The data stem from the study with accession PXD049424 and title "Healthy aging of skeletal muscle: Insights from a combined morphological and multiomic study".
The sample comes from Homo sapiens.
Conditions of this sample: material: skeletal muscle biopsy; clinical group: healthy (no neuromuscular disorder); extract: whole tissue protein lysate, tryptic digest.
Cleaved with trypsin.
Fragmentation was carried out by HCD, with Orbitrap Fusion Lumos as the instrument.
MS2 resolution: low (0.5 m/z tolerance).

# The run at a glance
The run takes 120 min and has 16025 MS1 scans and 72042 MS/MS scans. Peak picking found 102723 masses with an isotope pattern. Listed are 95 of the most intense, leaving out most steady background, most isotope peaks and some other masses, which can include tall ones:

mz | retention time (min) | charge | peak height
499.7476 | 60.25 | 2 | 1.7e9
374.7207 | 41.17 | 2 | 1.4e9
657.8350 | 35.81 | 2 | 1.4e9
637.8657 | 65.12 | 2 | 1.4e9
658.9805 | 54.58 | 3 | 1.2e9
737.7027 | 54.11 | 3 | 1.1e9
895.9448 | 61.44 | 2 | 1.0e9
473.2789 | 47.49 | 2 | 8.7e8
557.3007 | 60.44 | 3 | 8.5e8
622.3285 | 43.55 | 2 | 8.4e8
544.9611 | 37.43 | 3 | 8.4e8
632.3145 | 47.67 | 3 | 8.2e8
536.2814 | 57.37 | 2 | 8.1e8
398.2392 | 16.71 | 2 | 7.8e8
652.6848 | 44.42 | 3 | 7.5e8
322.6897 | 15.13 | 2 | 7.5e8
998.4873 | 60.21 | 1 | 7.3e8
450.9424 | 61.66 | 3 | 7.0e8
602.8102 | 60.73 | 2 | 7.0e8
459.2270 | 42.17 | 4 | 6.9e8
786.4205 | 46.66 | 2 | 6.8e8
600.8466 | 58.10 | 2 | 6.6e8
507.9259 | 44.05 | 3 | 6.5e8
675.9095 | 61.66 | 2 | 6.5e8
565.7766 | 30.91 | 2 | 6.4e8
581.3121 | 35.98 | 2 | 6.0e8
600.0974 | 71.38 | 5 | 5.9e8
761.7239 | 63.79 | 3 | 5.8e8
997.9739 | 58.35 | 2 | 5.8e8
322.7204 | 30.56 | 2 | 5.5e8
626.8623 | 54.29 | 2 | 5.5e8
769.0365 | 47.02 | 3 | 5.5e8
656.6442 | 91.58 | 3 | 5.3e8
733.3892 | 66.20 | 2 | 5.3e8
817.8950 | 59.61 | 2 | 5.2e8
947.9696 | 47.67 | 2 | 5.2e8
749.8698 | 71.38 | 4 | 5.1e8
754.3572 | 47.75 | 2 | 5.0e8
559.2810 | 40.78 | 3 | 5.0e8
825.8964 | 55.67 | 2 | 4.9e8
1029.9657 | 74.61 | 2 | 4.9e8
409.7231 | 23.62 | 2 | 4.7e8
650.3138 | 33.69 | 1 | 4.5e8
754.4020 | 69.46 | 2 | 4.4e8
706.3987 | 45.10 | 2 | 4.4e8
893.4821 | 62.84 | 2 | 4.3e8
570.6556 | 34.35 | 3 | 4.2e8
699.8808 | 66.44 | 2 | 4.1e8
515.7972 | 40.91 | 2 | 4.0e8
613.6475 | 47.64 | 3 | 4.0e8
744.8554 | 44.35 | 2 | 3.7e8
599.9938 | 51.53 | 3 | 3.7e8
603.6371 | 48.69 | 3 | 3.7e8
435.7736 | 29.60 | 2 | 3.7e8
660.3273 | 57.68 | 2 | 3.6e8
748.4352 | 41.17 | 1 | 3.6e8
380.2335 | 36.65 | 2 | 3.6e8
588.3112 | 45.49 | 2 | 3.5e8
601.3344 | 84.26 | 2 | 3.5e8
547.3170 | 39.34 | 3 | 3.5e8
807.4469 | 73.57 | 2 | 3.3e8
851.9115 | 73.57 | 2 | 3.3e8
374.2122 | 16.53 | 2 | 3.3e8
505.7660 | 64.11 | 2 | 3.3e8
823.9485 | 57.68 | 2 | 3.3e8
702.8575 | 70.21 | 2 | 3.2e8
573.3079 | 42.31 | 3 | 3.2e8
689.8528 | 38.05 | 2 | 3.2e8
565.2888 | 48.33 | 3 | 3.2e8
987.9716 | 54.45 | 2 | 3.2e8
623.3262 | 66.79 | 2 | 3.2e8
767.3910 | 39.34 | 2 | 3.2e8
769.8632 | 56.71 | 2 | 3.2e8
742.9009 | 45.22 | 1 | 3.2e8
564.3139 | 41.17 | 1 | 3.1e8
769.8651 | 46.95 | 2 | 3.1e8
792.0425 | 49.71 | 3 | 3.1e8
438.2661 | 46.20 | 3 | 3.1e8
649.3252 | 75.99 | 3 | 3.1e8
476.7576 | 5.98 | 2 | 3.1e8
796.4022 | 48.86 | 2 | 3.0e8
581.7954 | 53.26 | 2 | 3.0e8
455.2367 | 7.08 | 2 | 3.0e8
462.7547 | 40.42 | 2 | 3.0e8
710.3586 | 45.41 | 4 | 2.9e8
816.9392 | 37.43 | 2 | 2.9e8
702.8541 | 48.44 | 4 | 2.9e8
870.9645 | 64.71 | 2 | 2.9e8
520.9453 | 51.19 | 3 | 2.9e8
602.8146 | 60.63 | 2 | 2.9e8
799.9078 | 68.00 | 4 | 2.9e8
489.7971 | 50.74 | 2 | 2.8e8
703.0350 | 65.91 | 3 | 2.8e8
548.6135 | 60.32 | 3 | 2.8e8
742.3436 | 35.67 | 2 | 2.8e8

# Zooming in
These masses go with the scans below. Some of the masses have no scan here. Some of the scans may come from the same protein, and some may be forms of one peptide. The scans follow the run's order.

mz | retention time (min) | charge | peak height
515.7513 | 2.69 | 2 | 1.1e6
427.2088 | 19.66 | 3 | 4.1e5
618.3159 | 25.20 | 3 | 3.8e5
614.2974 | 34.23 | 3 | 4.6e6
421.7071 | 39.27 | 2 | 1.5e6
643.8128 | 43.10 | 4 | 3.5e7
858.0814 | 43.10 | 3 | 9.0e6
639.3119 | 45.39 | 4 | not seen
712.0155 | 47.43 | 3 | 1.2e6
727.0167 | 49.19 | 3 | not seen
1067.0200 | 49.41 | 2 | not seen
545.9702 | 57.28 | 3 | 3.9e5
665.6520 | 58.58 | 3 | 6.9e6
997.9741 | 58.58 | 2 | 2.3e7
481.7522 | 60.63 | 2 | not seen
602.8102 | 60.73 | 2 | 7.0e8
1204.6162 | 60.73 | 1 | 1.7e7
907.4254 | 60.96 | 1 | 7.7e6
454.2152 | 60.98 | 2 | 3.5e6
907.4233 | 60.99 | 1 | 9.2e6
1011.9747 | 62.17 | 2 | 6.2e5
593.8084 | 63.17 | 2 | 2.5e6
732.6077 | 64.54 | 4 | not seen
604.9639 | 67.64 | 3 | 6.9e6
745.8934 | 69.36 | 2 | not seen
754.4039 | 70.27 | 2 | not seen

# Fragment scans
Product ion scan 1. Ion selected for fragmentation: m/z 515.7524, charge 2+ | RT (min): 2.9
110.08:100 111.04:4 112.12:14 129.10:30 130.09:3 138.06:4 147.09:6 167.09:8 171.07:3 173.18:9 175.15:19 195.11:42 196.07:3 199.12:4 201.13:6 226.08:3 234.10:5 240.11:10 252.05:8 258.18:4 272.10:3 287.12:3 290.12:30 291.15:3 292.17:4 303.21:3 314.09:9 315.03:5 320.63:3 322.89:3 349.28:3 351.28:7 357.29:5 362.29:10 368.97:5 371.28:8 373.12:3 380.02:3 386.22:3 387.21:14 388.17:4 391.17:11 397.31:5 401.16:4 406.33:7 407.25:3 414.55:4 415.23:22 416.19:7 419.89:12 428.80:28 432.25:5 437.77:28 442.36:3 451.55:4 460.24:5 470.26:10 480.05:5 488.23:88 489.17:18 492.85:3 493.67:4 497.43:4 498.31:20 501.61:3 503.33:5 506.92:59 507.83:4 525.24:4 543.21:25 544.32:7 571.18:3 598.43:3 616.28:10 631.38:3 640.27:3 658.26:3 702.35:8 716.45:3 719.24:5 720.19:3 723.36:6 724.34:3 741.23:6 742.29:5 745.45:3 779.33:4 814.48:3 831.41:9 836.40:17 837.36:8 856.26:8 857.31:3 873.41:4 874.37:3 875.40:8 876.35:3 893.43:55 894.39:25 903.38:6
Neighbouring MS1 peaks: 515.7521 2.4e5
Call: unknown

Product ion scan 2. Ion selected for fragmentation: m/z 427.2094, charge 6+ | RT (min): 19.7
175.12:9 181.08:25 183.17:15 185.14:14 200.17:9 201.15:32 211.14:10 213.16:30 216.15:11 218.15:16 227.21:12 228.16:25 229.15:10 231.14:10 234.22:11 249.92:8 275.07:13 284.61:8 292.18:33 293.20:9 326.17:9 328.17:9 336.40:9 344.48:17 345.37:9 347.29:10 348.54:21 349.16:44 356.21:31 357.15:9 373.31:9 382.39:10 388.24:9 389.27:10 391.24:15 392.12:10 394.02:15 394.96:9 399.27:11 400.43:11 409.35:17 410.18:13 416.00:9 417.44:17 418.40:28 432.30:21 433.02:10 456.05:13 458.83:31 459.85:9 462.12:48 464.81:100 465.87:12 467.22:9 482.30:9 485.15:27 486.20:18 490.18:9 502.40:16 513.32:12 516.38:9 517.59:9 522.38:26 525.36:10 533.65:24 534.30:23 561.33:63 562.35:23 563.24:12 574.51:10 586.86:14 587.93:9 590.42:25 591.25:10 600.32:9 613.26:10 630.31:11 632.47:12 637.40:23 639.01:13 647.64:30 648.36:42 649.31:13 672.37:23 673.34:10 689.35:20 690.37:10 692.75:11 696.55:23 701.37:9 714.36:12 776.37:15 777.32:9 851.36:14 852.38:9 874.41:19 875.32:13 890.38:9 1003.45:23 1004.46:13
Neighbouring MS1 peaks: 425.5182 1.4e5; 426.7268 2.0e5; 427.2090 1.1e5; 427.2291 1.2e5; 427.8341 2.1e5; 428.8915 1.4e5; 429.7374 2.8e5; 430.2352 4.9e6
Call: LNYKPEEEYPDLSKHNNHMAK as its M+1 isotope
Assignment confidence: very strong
Source protein: Creatine kinase M-type (CKM, P06732)
Matched peaks:
218.15	y2
349.16	y3
600.32	y5
714.36	y6
851.36	y7
590.42	y10(2+)
696.55	y12(2+)
464.81	y12(3+)
228.16	b2
391.24	b3
874.41	b7
1003.45	b8
632.47	b10(2+)
201.15	y2-NH3
200.17	a2 or y2-H2O
852.38	y7 13C
875.32	b7 13C
1004.46	b8 13C

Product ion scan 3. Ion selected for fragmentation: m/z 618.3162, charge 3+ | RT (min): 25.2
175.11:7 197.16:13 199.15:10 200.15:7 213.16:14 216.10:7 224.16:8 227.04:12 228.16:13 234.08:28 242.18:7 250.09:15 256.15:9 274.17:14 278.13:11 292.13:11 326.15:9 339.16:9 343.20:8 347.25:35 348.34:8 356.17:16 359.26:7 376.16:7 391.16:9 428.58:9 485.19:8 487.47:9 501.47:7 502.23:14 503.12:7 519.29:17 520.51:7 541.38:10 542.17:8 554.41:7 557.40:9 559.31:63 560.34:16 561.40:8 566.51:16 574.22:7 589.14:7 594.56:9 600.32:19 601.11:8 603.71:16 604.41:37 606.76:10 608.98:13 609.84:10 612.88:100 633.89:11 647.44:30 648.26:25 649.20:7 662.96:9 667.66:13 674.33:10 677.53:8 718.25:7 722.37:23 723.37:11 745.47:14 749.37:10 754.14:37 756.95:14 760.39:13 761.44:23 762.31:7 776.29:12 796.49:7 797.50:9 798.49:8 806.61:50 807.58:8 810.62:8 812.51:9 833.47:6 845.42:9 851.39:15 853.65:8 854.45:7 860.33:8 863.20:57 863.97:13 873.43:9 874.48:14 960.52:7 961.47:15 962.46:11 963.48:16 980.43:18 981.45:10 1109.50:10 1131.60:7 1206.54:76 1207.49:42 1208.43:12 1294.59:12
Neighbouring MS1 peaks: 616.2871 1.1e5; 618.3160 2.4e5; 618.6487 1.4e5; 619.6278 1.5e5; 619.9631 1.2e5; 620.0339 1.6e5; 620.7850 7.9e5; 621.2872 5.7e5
Call: KLNYKPEEEYPDLSK
Assignment confidence: very strong
Source protein: Creatine kinase M-type (CKM, P06732)
Matched peaks:
234.08	y2
347.25	y3
559.31	y5
722.37	y6
851.39	y7
980.43	y8
1109.50	y9
1206.54	y10
603.71	y10(2+)
749.37	y12(2+)
806.61	y13(2+)
863.20	y14(2+)
242.18	b2
356.17	b3
519.29	b4
647.44	b5
873.43	b7
1131.60	b9
566.51	b9(2+)
1294.59	b10
754.14	b12(2+)
810.62	b13(2+)
216.10	y2-H2O
833.47	y7-H2O
224.16	b2-H2O
339.16	b3-NH3
557.40	b9-H2O(2+)
502.23	b4-NH3 or b8(2+)
560.34	y5 13C
723.37	y6 13C
981.45	y8 13C
1207.49	y10 13C

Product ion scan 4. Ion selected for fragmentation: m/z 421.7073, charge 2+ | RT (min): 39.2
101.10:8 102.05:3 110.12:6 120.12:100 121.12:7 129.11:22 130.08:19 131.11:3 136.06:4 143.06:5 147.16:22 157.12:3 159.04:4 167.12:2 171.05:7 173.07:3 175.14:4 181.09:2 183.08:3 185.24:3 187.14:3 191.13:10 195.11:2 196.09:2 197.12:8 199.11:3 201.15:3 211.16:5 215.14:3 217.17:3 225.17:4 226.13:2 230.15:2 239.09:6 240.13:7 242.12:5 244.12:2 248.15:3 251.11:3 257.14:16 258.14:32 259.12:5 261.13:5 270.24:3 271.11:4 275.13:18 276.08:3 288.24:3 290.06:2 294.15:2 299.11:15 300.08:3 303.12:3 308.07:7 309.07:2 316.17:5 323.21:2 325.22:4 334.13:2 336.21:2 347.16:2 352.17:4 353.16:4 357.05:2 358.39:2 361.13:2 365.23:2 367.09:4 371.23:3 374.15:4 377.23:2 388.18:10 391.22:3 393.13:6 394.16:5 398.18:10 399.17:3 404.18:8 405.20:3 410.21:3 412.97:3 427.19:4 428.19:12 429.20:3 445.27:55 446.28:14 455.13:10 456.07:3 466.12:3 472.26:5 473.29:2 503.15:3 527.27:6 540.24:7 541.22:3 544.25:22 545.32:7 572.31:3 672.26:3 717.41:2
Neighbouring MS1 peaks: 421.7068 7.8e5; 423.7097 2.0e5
Call: FC[Trioxidation]VGLQK
Assignment confidence: moderate
Source protein: Creatine kinase M-type (CKM, P06732), if the peptide is right
Matched peaks:
147.16	y1
275.13	y2
388.18	y3
445.27	y4
544.25	y5
299.11	b2
398.18	b3
455.13	b4
129.11	y1-H2O
257.14	y2-H2O
258.14	y2-NH3
428.19	y4-NH3
399.17	b3 13C
429.20	y4-NH3 13C
446.28	y4 13C
456.07	b4 13C
545.32	y5 13C

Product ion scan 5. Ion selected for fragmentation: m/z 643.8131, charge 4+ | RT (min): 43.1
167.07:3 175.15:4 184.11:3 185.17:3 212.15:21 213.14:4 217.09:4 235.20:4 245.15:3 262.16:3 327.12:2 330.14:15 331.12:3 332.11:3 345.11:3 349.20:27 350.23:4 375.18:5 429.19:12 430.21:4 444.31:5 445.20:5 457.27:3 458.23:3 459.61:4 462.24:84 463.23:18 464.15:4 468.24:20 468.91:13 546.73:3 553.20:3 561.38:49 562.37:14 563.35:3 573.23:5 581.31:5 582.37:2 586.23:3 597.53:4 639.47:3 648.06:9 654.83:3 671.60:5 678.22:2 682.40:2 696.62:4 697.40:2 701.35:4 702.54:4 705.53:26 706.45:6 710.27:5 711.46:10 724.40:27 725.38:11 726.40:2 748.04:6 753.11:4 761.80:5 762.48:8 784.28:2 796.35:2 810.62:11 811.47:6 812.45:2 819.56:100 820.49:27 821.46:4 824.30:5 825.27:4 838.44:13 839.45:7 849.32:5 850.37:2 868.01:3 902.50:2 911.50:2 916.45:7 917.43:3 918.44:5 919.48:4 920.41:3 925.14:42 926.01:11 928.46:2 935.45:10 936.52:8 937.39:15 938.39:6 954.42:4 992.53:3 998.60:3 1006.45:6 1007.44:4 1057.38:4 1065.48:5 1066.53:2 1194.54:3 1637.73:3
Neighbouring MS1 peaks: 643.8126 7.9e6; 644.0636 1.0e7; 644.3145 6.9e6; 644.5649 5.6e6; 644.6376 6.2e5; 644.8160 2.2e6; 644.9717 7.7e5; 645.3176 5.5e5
Call: TDLNHENLKGGDDLDPNYVLSSR
Assignment confidence: very strong
Source protein: Creatine kinase M-type (CKM, P06732)
Matched peaks:
175.15	y1
262.16	y2
349.20	y3
462.24	y4
561.38	y5
724.40	y6
838.44	y7
935.45	y8
468.24	y8(2+)
217.09	b2
330.14	b3
710.27	b6
824.30	b7
937.39	b8
1065.48	b9
648.06	b12(2+)
705.53	b13(2+)
761.80	b14(2+)
1637.73	b15
819.56	b15(2+)
868.01	b16(2+)
925.14	b17(2+)
1006.45	b18(2+)
245.15	y2-NH3
332.11	y3-NH3
918.44	y8-NH3
810.62	b15-H2O(2+)
350.23	y3 13C
463.23	y4 13C
562.37	y5 13C
725.38	y6 13C
839.45	y7 13C
938.39	b8 13C
1066.53	b9 13C

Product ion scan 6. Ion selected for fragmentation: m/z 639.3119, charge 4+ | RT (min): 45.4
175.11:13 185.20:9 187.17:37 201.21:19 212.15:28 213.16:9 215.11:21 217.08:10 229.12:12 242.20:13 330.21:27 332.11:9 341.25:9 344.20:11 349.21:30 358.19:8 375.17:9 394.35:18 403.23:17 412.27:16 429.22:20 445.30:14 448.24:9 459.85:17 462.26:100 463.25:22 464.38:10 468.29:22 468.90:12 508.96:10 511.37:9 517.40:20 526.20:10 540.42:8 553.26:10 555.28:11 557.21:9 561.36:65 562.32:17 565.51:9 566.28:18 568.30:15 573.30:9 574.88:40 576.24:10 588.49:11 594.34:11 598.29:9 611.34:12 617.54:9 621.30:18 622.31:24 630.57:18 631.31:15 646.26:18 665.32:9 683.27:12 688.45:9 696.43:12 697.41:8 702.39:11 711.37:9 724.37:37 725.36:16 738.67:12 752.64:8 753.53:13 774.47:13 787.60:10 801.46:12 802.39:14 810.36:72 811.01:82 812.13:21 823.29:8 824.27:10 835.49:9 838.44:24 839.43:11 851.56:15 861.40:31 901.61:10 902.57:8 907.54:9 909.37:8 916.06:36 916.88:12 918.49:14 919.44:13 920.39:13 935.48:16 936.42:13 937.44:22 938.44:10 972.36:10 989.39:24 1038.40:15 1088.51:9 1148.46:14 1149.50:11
Call: TDLNHENLKGGDD[Dehydrated]LDPNYVLSSR
Assignment confidence: weak
Other candidates: TDLNHENLKGGD[Dehydrated]DLDPNYVLSSR, very weak; TDLNHENLKGGDDLD[Dehydrated]PNYVLSSR, very weak
Source protein: Creatine kinase M-type (CKM, P06732)
Matched peaks for the leading candidate:
175.11	y1
349.21	y3
462.26	y4
561.36	y5
724.37	y6
838.44	y7
935.48	y8
688.45	y12(2+)
217.08	b2
330.21	b3
824.27	b7
937.44	b8
696.43	b13(2+)
810.36	b15(2+)
916.06	b17(2+)
332.11	y3-NH3
918.49	y8-NH3
463.25	y4 13C
562.32	y5 13C
725.36	y6 13C
839.43	y7 13C
938.44	b8 13C

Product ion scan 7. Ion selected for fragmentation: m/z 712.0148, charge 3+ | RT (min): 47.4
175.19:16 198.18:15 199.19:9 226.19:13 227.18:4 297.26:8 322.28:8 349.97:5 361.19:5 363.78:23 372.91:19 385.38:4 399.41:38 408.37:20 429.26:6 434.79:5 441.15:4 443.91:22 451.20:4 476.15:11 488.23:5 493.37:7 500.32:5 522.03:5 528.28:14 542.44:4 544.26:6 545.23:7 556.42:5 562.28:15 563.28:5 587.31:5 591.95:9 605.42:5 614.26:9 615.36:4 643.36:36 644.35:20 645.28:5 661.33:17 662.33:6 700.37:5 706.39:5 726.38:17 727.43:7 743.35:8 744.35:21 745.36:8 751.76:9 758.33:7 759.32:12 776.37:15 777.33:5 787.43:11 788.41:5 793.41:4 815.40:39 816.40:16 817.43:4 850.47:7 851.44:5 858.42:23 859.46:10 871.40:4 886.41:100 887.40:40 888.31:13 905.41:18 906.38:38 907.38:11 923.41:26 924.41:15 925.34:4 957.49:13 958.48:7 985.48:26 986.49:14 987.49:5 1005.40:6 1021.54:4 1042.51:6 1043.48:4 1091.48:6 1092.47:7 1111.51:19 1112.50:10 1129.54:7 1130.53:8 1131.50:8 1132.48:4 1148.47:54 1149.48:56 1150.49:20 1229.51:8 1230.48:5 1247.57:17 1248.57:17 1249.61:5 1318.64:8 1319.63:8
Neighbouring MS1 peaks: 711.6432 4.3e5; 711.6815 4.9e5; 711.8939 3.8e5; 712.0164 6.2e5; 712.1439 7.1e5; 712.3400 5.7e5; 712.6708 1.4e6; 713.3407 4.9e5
Call: unidentified

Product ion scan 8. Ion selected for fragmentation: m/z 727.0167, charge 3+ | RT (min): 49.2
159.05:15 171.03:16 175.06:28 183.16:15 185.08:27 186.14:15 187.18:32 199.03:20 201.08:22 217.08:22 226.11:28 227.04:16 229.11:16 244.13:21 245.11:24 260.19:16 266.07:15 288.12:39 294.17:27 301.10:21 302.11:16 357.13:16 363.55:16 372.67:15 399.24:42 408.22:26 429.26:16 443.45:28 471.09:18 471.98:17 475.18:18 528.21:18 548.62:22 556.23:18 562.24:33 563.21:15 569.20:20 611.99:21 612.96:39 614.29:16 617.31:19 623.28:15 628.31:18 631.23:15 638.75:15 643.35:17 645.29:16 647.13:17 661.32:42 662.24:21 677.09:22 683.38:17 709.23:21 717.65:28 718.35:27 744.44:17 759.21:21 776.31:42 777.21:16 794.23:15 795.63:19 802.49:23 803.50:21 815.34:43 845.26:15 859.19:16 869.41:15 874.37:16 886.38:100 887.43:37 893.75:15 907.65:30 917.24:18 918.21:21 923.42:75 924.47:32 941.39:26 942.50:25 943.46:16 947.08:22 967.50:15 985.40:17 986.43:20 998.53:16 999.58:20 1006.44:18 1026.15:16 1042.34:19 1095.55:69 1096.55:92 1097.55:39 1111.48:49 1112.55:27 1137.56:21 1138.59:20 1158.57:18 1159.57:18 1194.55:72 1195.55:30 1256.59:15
Call: RGTGGVDTAAVGS[Formyl]VFDVSNADR
Assignment confidence: moderate
Source protein: Creatine kinase M-type (CKM, P06732), if the peptide is right
Matched peaks:
175.06	y1
475.18	y4
562.24	y5
661.32	y6
776.31	y7
923.42	y8
1137.56	y10
1194.55	y11
718.35	y14(2+)
429.26	b5
528.21	b6
372.67	b8(2+)
815.34	b9
408.22	b9(2+)
886.38	b10
985.40	b11
1256.59	b14
869.41	b10-NH3
967.50	b11-H2O
643.35	b7 or y6-H2O
563.21	y5 13C
662.24	y6 13C
777.21	y7 13C
887.43	b10 13C
924.47	y8 13C
1195.55	y11 13C

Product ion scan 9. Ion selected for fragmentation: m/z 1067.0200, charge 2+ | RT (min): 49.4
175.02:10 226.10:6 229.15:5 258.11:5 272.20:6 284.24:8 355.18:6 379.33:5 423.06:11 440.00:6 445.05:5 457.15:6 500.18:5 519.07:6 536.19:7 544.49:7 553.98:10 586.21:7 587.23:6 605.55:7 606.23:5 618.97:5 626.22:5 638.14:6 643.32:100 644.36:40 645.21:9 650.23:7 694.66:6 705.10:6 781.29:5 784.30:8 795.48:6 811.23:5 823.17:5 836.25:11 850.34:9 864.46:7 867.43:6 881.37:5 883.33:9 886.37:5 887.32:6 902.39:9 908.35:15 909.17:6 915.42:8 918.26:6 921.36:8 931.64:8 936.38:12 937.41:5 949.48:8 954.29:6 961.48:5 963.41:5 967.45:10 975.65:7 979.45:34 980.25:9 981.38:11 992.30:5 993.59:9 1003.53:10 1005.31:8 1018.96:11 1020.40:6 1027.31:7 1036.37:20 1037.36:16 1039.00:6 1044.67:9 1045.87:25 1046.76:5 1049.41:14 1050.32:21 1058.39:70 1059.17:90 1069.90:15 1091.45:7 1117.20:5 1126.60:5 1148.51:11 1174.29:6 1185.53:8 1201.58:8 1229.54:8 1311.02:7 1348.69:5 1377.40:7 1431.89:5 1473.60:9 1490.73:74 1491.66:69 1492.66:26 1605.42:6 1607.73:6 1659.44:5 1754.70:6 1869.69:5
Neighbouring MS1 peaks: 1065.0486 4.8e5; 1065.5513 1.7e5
Call: RGTGGVDTAAVGSVFDVSNAD[Dehydrated]R
Assignment confidence: strong
Source protein: Creatine kinase M-type (CKM, P06732)
Matched peaks:
175.02	y1
272.20	y2
457.15	y4
1091.45	y10
1148.51	y11
1490.73	y15
886.37	b10
887.32	y8-H2O
1229.54	y12-H2O
355.18	b4-NH3
967.45	b11-H2O
643.32	y6 or b7
1473.60	b16-NH3 or y15-NH3
1058.39	parent-H2O(2+)
1491.66	y15 13C

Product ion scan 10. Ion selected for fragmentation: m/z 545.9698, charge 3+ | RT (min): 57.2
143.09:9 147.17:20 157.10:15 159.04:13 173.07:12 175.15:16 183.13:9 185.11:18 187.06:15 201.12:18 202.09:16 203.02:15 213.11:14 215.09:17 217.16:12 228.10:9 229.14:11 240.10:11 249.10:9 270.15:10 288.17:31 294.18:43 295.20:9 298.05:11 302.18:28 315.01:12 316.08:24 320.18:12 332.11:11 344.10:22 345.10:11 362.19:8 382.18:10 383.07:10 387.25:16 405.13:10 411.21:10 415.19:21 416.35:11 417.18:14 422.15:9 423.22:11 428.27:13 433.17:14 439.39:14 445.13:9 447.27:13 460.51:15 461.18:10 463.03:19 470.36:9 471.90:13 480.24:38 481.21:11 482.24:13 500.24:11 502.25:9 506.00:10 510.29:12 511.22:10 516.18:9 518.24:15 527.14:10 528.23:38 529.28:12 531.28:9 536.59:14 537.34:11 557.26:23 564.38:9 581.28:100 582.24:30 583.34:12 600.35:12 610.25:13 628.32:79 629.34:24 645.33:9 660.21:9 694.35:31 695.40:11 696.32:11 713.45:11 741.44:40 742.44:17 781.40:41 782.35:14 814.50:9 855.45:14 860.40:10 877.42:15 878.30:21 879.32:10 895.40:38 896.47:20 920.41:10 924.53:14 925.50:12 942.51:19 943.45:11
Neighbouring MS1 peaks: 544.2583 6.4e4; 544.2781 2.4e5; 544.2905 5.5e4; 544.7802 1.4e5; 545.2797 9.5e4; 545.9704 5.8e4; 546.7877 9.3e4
Call: KLSVEALNSLTGEFK
Assignment confidence: very strong
Source protein: Creatine kinase M-type (CKM, P06732)
Matched peaks:
147.17	y1
294.18	y2
423.22	y3
480.24	y4
581.28	y5
694.35	y6
781.40	y7
895.40	y8
557.26	b5
628.32	b6
741.44	b7
855.45	b8
942.51	b9
471.90	b9(2+)
528.23	b10(2+)
411.21	b4-NH3
428.27	b4 or b8(2+)
481.21	y4 13C
582.24	y5 13C
629.34	b6 13C
695.40	y6 13C
742.44	b7 13C
782.35	y7 13C
896.47	y8 13C
943.45	b9 13C

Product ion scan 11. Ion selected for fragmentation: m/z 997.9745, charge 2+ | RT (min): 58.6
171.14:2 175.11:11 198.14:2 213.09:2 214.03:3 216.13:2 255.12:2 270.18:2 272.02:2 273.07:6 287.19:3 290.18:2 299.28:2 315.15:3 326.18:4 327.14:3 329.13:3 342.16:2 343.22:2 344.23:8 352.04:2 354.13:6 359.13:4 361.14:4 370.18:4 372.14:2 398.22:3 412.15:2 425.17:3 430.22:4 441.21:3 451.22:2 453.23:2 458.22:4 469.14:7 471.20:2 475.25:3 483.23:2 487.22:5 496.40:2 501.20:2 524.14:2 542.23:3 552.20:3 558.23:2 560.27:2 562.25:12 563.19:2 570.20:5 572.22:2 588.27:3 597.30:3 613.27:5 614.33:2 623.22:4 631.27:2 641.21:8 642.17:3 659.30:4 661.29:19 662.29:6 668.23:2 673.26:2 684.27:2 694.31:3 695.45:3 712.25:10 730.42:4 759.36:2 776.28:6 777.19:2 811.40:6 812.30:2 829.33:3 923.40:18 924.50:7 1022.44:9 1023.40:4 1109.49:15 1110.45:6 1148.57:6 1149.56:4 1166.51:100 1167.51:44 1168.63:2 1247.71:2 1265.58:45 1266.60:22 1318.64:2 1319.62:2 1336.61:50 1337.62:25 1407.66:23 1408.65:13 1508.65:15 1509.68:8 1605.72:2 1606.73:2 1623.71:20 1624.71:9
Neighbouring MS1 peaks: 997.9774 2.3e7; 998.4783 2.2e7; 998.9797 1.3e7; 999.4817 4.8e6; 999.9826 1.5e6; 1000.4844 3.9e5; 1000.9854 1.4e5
Call: GTGGVDTAAVGSVFDVSNADR
Assignment confidence: very strong
Source protein: Creatine kinase M-type (CKM, P06732)
Matched peaks:
175.11	y1
290.18	y2
361.14	y3
475.25	y4
562.25	y5
661.29	y6
776.28	y7
923.40	y8
1022.44	y9
1109.49	y10
1166.51	y11
1265.58	y12
1336.61	y13
1407.66	y14
1508.65	y15
1623.71	y16
216.13	b3
372.14	b5
487.22	b6
588.27	b7
659.30	b8
730.42	b9
829.33	b10
272.02	y2-H2O
343.22	y3-H2O
458.22	y4-NH3
759.36	y7-NH3
1148.57	y11-H2O
1318.64	y13-H2O
1605.72	y16-H2O
198.14	b3-H2O
255.12	b4-H2O
354.13	b5-H2O
469.14	b6-H2O
570.20	b7-H2O
641.21	b8-H2O
712.25	b9-H2O
811.40	b10-H2O
631.27	a8
563.19	y5 13C
642.17	b8-H2O 13C
662.29	y6 13C
777.19	y7 13C
924.50	y8 13C
1023.40	y9 13C
1110.45	y10 13C
1167.51	y11 13C
1266.60	y12 13C
1337.62	y13 13C
1408.65	y14 13C
1509.68	y15 13C
1624.71	y16 13C

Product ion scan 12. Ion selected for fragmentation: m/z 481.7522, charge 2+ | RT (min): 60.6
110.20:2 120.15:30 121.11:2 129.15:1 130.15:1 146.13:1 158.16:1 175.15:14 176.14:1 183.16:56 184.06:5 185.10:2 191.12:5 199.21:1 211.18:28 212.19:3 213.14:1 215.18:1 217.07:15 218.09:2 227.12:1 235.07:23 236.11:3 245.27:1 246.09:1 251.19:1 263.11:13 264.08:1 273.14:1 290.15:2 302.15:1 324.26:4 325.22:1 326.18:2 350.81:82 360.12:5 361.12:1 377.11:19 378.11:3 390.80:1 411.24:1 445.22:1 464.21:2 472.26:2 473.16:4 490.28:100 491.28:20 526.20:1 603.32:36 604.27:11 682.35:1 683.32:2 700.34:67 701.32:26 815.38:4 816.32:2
Call: FDPIISDR
Assignment confidence: very strong
Source protein: Creatine kinase M-type (CKM, P06732)
Matched peaks:
175.15	y1
290.15	y2
377.11	y3
490.28	y4
603.32	y5
700.34	y6
350.81	y6(2+)
815.38	y7
263.11	b2
683.32	y6-NH3
235.07	a2
378.11	y3 13C
491.28	y4 13C
604.27	y5 13C
701.32	y6 13C
816.32	y7 13C

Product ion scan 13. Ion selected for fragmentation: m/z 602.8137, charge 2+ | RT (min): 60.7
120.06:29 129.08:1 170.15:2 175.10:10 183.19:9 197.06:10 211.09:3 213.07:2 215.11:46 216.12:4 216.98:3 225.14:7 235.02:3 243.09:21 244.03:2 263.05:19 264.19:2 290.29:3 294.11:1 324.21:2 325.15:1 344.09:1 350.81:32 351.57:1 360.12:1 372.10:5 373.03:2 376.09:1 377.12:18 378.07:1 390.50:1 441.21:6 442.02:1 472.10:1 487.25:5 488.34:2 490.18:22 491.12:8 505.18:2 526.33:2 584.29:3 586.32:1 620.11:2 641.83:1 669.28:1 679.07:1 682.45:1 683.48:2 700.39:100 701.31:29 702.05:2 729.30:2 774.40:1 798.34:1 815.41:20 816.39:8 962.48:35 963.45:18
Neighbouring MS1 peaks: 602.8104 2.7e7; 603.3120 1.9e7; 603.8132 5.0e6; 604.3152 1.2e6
Relative to scan 12, the neutral mass is about 242.12 Da heavier. The peaks in common include scan 12's y1, y2, y3, y4, y6, y6(2+) and y7.
Call: ELFDPIISDR
Assignment confidence: very strong
Source protein: Creatine kinase M-type (CKM, P06732)
Matched peaks:
175.10	y1
290.29	y2
377.12	y3
490.18	y4
700.39	y6
350.81	y6(2+)
815.41	y7
962.48	y8
243.09	b2
225.14	b2-H2O
372.10	b3-H2O
487.25	b4-H2O
584.29	b5-H2O
215.11	a2
120.06	F immonium
378.07	y3 13C
488.34	b4-H2O 13C
491.12	y4 13C
701.31	y6 13C
816.39	y7 13C
963.45	y8 13C

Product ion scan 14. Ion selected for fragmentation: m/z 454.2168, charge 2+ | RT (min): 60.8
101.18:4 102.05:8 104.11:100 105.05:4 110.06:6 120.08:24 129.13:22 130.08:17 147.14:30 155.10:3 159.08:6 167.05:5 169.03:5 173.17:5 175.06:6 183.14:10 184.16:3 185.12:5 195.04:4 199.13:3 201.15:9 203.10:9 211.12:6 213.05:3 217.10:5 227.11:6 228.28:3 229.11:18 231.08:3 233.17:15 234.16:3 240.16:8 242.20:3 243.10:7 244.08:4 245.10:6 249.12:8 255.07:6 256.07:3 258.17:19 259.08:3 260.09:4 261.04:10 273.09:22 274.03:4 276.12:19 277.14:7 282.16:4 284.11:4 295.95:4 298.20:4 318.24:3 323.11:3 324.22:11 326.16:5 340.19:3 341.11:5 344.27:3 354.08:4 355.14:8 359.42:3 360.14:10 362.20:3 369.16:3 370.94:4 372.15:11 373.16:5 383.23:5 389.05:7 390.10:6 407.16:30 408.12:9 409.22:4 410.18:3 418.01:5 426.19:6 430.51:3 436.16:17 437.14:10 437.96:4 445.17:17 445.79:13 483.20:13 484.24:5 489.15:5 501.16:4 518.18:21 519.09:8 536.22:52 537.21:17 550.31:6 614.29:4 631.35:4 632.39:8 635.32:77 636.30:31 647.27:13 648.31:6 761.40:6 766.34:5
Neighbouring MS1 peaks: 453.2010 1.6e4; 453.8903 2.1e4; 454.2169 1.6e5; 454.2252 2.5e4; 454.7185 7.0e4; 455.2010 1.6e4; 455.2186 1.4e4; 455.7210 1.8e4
Call: [Formyl]-LMVEMEK
Assignment confidence: strong
Source protein: Creatine kinase M-type (CKM, P06732)
Matched peaks:
147.14	y1
276.12	y2
407.16	y3
536.22	y4
635.32	y5
766.34	y6
273.09	b2
372.15	b3
501.16	b4
632.39	b5
129.13	y1-H2O
258.17	y2-H2O
518.18	y4-H2O
255.07	b2-H2O
354.08	b3-H2O
483.20	b4-H2O
614.29	b5-H2O
245.10	a2
344.27	a3
445.17	parent-H2O(2+)
104.11	M immonium
408.12	y3 13C
484.24	b4-H2O 13C
537.21	y4 13C
636.30	y5 13C

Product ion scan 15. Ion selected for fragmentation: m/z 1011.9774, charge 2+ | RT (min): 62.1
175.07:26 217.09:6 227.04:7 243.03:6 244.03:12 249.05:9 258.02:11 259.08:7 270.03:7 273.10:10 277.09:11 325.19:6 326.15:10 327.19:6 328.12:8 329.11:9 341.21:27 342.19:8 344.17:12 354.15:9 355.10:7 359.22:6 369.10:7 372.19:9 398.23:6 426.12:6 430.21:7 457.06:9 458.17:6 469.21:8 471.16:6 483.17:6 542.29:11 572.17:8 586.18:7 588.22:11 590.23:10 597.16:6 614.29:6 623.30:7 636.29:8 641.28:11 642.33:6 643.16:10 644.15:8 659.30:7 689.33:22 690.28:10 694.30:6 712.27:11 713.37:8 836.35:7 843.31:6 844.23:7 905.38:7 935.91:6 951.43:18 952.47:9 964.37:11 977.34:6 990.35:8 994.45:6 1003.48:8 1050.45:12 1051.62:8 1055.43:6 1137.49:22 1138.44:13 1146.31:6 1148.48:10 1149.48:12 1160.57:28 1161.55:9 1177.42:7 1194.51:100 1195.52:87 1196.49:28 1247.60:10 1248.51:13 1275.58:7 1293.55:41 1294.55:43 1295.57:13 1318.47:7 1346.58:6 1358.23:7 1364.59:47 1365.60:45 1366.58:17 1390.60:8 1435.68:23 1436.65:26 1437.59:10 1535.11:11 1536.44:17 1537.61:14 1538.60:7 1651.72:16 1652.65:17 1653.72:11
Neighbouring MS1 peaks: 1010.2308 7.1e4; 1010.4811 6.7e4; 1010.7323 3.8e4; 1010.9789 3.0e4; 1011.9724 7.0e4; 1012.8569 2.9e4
Compared with scan 11, this peptide measures about 28.01 Da heavier. Recurring here: scan 11's b5, b7, b8 and y1. Moved by the same mass: that scan's y5 to 590.23, y6 to 689.33, y8 to 951.43, y9 to 1050.45, y10 to 1137.49.
Call: GTGGVDTAAVGSVFDVS[Formyl]NADR
Assignment confidence: strong
Source protein: Creatine kinase M-type (CKM, P06732)
Matched peaks:
175.07	y1
590.23	y5
689.33	y6
951.43	y8
1050.45	y9
1137.49	y10
1194.51	y11
1293.55	y12
1364.59	y13
1435.68	y14
1651.72	y16
273.10	b4
372.19	b5
588.22	b7
659.30	b8
572.17	y5-H2O
1177.42	y11-NH3
1275.58	y12-H2O
1346.58	y13-H2O
354.15	b5-H2O
469.21	b6-H2O
641.28	b8-H2O
712.27	b9-H2O
1055.43	b13-NH3
344.17	a5 or y3-NH3
642.33	b8-H2O 13C
690.28	y6 13C
952.47	y8 13C
1051.62	y9 13C
1138.44	y10 13C
1195.52	y11 13C
1365.60	y13 13C
1652.65	y16 13C

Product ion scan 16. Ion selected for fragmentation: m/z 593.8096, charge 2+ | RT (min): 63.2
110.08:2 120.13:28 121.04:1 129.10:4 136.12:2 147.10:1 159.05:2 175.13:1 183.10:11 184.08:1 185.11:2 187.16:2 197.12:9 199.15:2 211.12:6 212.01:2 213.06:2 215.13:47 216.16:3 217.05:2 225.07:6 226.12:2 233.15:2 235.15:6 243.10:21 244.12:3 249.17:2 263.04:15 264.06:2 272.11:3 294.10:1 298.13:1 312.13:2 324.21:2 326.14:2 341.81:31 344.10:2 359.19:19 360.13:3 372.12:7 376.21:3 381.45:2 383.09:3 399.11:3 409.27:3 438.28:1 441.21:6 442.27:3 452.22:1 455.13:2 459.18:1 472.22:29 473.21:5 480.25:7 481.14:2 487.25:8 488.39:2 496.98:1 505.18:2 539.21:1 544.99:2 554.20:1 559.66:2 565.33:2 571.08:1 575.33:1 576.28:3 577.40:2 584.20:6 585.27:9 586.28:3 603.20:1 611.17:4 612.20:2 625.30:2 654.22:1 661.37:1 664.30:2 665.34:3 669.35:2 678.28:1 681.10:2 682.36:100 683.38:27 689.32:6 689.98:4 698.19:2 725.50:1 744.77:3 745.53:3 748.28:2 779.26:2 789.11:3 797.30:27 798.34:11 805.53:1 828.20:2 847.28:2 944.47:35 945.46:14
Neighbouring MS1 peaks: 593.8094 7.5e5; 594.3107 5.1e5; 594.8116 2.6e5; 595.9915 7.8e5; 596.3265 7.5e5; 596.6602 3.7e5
Compared with scan 13, this peptide measures about 18.01 Da lighter. The peaks in common include scan 13's b2. Moved by the same mass, divided by the ion's charge: that scan's y2 to 272.11, y3 to 359.19, y4 to 472.22, y6 to 682.36, y6(2+) to 341.81.
Call: ELFDPIISD[Dehydrated]R
Assignment confidence: moderate
Other candidates: ELFDPIIS[Dehydrated]DR, very weak
Source protein: Creatine kinase M-type (CKM, P06732)
Matched peaks for the leading candidate:
272.11	y2
359.19	y3
472.22	y4
585.27	y5
682.36	y6
341.81	y6(2+)
797.30	y7
944.47	y8
243.10	b2
505.18	b4
455.13	y4-NH3
665.34	y6-NH3
225.07	b2-H2O
372.12	b3-H2O
487.25	b4-H2O
584.20	b5-H2O
215.13	a2
120.13	F immonium
360.13	y3 13C
473.21	y4 13C
488.39	b4-H2O 13C
586.28	y5 13C
683.38	y6 13C
798.34	y7 13C
945.46	y8 13C

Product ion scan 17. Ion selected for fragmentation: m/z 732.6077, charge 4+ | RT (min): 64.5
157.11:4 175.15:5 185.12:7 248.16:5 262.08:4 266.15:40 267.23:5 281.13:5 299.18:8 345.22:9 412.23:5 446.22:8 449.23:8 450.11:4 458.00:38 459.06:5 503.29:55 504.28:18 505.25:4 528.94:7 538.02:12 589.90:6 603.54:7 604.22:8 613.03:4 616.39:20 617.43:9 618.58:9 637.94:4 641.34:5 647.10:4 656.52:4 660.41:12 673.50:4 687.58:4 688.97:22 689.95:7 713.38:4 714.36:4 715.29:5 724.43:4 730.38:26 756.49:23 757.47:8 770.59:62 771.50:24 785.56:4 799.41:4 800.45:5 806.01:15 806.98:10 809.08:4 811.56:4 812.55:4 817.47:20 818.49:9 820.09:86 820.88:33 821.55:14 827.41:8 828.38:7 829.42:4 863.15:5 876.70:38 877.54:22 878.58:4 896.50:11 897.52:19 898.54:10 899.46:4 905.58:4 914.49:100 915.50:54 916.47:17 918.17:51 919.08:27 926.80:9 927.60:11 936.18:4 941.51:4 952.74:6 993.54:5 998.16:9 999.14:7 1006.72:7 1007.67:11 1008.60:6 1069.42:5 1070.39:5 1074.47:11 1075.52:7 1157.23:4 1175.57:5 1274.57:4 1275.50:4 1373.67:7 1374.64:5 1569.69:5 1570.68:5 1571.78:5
Call: AGHPFMWNQ[Deamidated]HLGYVLTC[Carbamidomethyl]PSNLGTGLR
Assignment confidence: weak
Other candidates: AGHPFMWN[Deamidated]QHLGYVLTC[Carbamidomethyl]PSNLGTGLR, very weak; AGHPFMWNQHLGYVLTC[Carbamidomethyl]PSNLGTGLR as its M+1 isotope, very weak
Source protein: Creatine kinase M-type (CKM, P06732)
Matched peaks for the leading candidate:
175.15	y1
345.22	y3
446.22	y4
503.29	y5
616.39	y6
730.38	y7
817.47	y8
914.49	y9
458.00	y9(2+)
1074.47	y10
538.02	y10(2+)
1175.57	y11
266.15	b3
641.34	b6
827.41	b7
941.51	b8
1070.39	b9
604.22	b10(2+)
770.59	b13(2+)
820.09	b14(2+)
876.70	b15(2+)
927.60	b16(2+)
1007.67	b17(2+)
157.11	y1-H2O
713.38	y7-NH3
800.45	y8-NH3
896.50	y9-H2O
897.52	y9-NH3
248.16	b3-H2O
504.28	y5 13C
617.43	y6 13C
818.49	y8 13C
898.54	y9-NH3 13C
915.50	y9 13C
1075.52	y10 13C

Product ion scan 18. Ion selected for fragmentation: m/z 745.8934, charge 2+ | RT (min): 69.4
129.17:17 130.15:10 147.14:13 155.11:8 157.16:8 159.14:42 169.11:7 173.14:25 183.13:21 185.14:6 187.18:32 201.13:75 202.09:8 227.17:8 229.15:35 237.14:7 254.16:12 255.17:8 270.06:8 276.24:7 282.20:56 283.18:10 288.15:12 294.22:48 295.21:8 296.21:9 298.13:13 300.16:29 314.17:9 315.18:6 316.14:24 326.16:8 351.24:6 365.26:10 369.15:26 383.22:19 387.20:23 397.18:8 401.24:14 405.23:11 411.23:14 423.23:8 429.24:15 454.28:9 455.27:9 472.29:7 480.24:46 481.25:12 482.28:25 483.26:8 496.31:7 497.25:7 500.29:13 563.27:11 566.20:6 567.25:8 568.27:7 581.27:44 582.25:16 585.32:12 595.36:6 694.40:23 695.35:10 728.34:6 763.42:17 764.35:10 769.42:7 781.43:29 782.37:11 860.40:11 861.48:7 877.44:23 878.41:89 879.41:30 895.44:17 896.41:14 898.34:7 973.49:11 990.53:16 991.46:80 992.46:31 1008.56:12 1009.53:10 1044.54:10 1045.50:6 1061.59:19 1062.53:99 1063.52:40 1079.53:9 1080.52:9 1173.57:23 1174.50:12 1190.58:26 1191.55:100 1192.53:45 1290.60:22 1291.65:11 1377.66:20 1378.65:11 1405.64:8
Call: unidentified

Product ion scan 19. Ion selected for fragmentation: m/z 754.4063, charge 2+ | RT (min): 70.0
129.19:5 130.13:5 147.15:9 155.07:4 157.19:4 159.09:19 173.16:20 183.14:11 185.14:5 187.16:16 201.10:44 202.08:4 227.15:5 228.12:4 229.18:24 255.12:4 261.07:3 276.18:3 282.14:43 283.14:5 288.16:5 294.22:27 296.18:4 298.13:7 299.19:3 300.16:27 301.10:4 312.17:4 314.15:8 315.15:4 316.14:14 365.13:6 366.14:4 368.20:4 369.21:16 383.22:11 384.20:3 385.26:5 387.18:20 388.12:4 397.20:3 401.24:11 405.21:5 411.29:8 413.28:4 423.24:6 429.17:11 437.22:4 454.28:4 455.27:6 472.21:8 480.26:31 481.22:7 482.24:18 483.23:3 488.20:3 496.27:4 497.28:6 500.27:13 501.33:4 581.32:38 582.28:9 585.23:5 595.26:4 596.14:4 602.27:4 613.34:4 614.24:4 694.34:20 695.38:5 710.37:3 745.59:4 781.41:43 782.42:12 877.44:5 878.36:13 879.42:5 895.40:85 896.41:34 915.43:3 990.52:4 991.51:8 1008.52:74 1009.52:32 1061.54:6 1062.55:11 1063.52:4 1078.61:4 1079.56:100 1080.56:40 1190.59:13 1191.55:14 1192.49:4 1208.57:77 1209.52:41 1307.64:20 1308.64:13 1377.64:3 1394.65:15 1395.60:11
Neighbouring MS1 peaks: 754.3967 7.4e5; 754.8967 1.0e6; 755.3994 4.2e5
Against scan 10, the neutral mass is about 128.09 Da lighter. The peaks in common include that scan's y1, y2, y3, y4, y5, y6, y7 and y8. Shifted by that mass: scan 10's b5 to 429.17 (b4 here), b6 to 500.27 (b5 here), b7 to 613.34 (b6 here).
Call: LSVEALNSLTGEFK
Assignment confidence: very strong
Source protein: Creatine kinase M-type (CKM, P06732)
Matched peaks:
147.15	y1
294.22	y2
423.24	y3
480.26	y4
581.32	y5
694.34	y6
781.41	y7
895.40	y8
1008.52	y9
1079.56	y10
1208.57	y11
1307.64	y12
1394.65	y13
201.10	b2
300.16	b3
429.17	b4
500.27	b5
613.34	b6
276.18	y2-H2O
405.21	y3-H2O
877.44	y8-H2O
878.36	y8-NH3
990.52	y9-H2O
991.51	y9-NH3
1061.54	y10-H2O
1062.55	y10-NH3
1190.59	y11-H2O
1191.55	y11-NH3
1377.64	y13-NH3
183.14	b2-H2O
282.14	b3-H2O
411.29	b4-H2O
482.24	b5-H2O
595.26	b6-H2O
710.37	b7-NH3
173.16	a2
401.24	a4
472.21	a5
481.22	y4 13C
501.33	b5 13C
582.28	y5 13C
695.38	y6 13C
782.42	y7 13C
879.42	y8-NH3 13C
896.41	y8 13C
1009.52	y9 13C
1063.52	y10-NH3 13C
1080.56	y10 13C
1192.49	y11-NH3 13C
1209.52	y11 13C
1308.64	y12 13C
1395.60	y13 13C

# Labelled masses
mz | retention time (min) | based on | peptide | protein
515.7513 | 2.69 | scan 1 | unlabelled | -
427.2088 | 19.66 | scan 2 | LNYKPEEEYPDLSKHNNHMAK as its M+1 isotope | CKM
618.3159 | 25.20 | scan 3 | KLNYKPEEEYPDLSK | CKM
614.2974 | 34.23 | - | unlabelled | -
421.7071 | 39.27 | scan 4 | FC[Trioxidation]VGLQK (uncertain) | CKM, if the peptide is right
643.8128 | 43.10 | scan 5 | TDLNHENLKGGDDLDPNYVLSSR | CKM
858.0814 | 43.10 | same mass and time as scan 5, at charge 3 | TDLNHENLKGGDDLDPNYVLSSR | CKM
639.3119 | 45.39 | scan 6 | TDLNHENLKGGDD[Dehydrated]LDPNYVLSSR (site uncertain) | CKM
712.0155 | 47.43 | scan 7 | unlabelled | -
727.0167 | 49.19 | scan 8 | RGTGGVDTAAVGS[Formyl]VFDVSNADR (uncertain) | CKM, if the peptide is right
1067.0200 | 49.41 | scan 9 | RGTGGVDTAAVGSVFDVSNAD[Dehydrated]R | CKM
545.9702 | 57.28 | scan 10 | KLSVEALNSLTGEFK | CKM
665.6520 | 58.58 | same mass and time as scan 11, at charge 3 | GTGGVDTAAVGSVFDVSNADR | CKM
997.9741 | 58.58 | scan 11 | GTGGVDTAAVGSVFDVSNADR | CKM
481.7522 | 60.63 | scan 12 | FDPIISDR | CKM
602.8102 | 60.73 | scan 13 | ELFDPIISDR | CKM
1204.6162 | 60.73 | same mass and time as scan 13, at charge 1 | ELFDPIISDR | CKM
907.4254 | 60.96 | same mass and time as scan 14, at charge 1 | [Formyl]-LMVEMEK | CKM
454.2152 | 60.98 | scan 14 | [Formyl]-LMVEMEK | CKM
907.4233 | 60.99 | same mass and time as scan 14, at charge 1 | [Formyl]-LMVEMEK | CKM
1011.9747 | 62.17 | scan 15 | GTGGVDTAAVGSVFDVS[Formyl]NADR | CKM
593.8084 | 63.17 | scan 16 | ELFDPIISD[Dehydrated]R (site uncertain) | CKM
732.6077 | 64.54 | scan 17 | AGHPFMWNQ[Deamidated]HLGYVLTC[Carbamidomethyl]PSNLGTGLR (modification uncertain) | CKM
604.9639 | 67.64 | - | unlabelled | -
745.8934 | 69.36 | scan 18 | unlabelled | -
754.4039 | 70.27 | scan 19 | LSVEALNSLTGEFK | CKM

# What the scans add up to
- Scans 2, 3, 5, 6, 9, 10, 11, 12, 13, 14, 15, 16, 17 and 19: 11 peptides of Creatine kinase M-type (CKM, P06732). These scans cover residues 11-32, 87-96, 108-130, 156-170, 267-292, 320-341 and 359-365 of its 381 residues. Scans 4 and 8 may belong here too.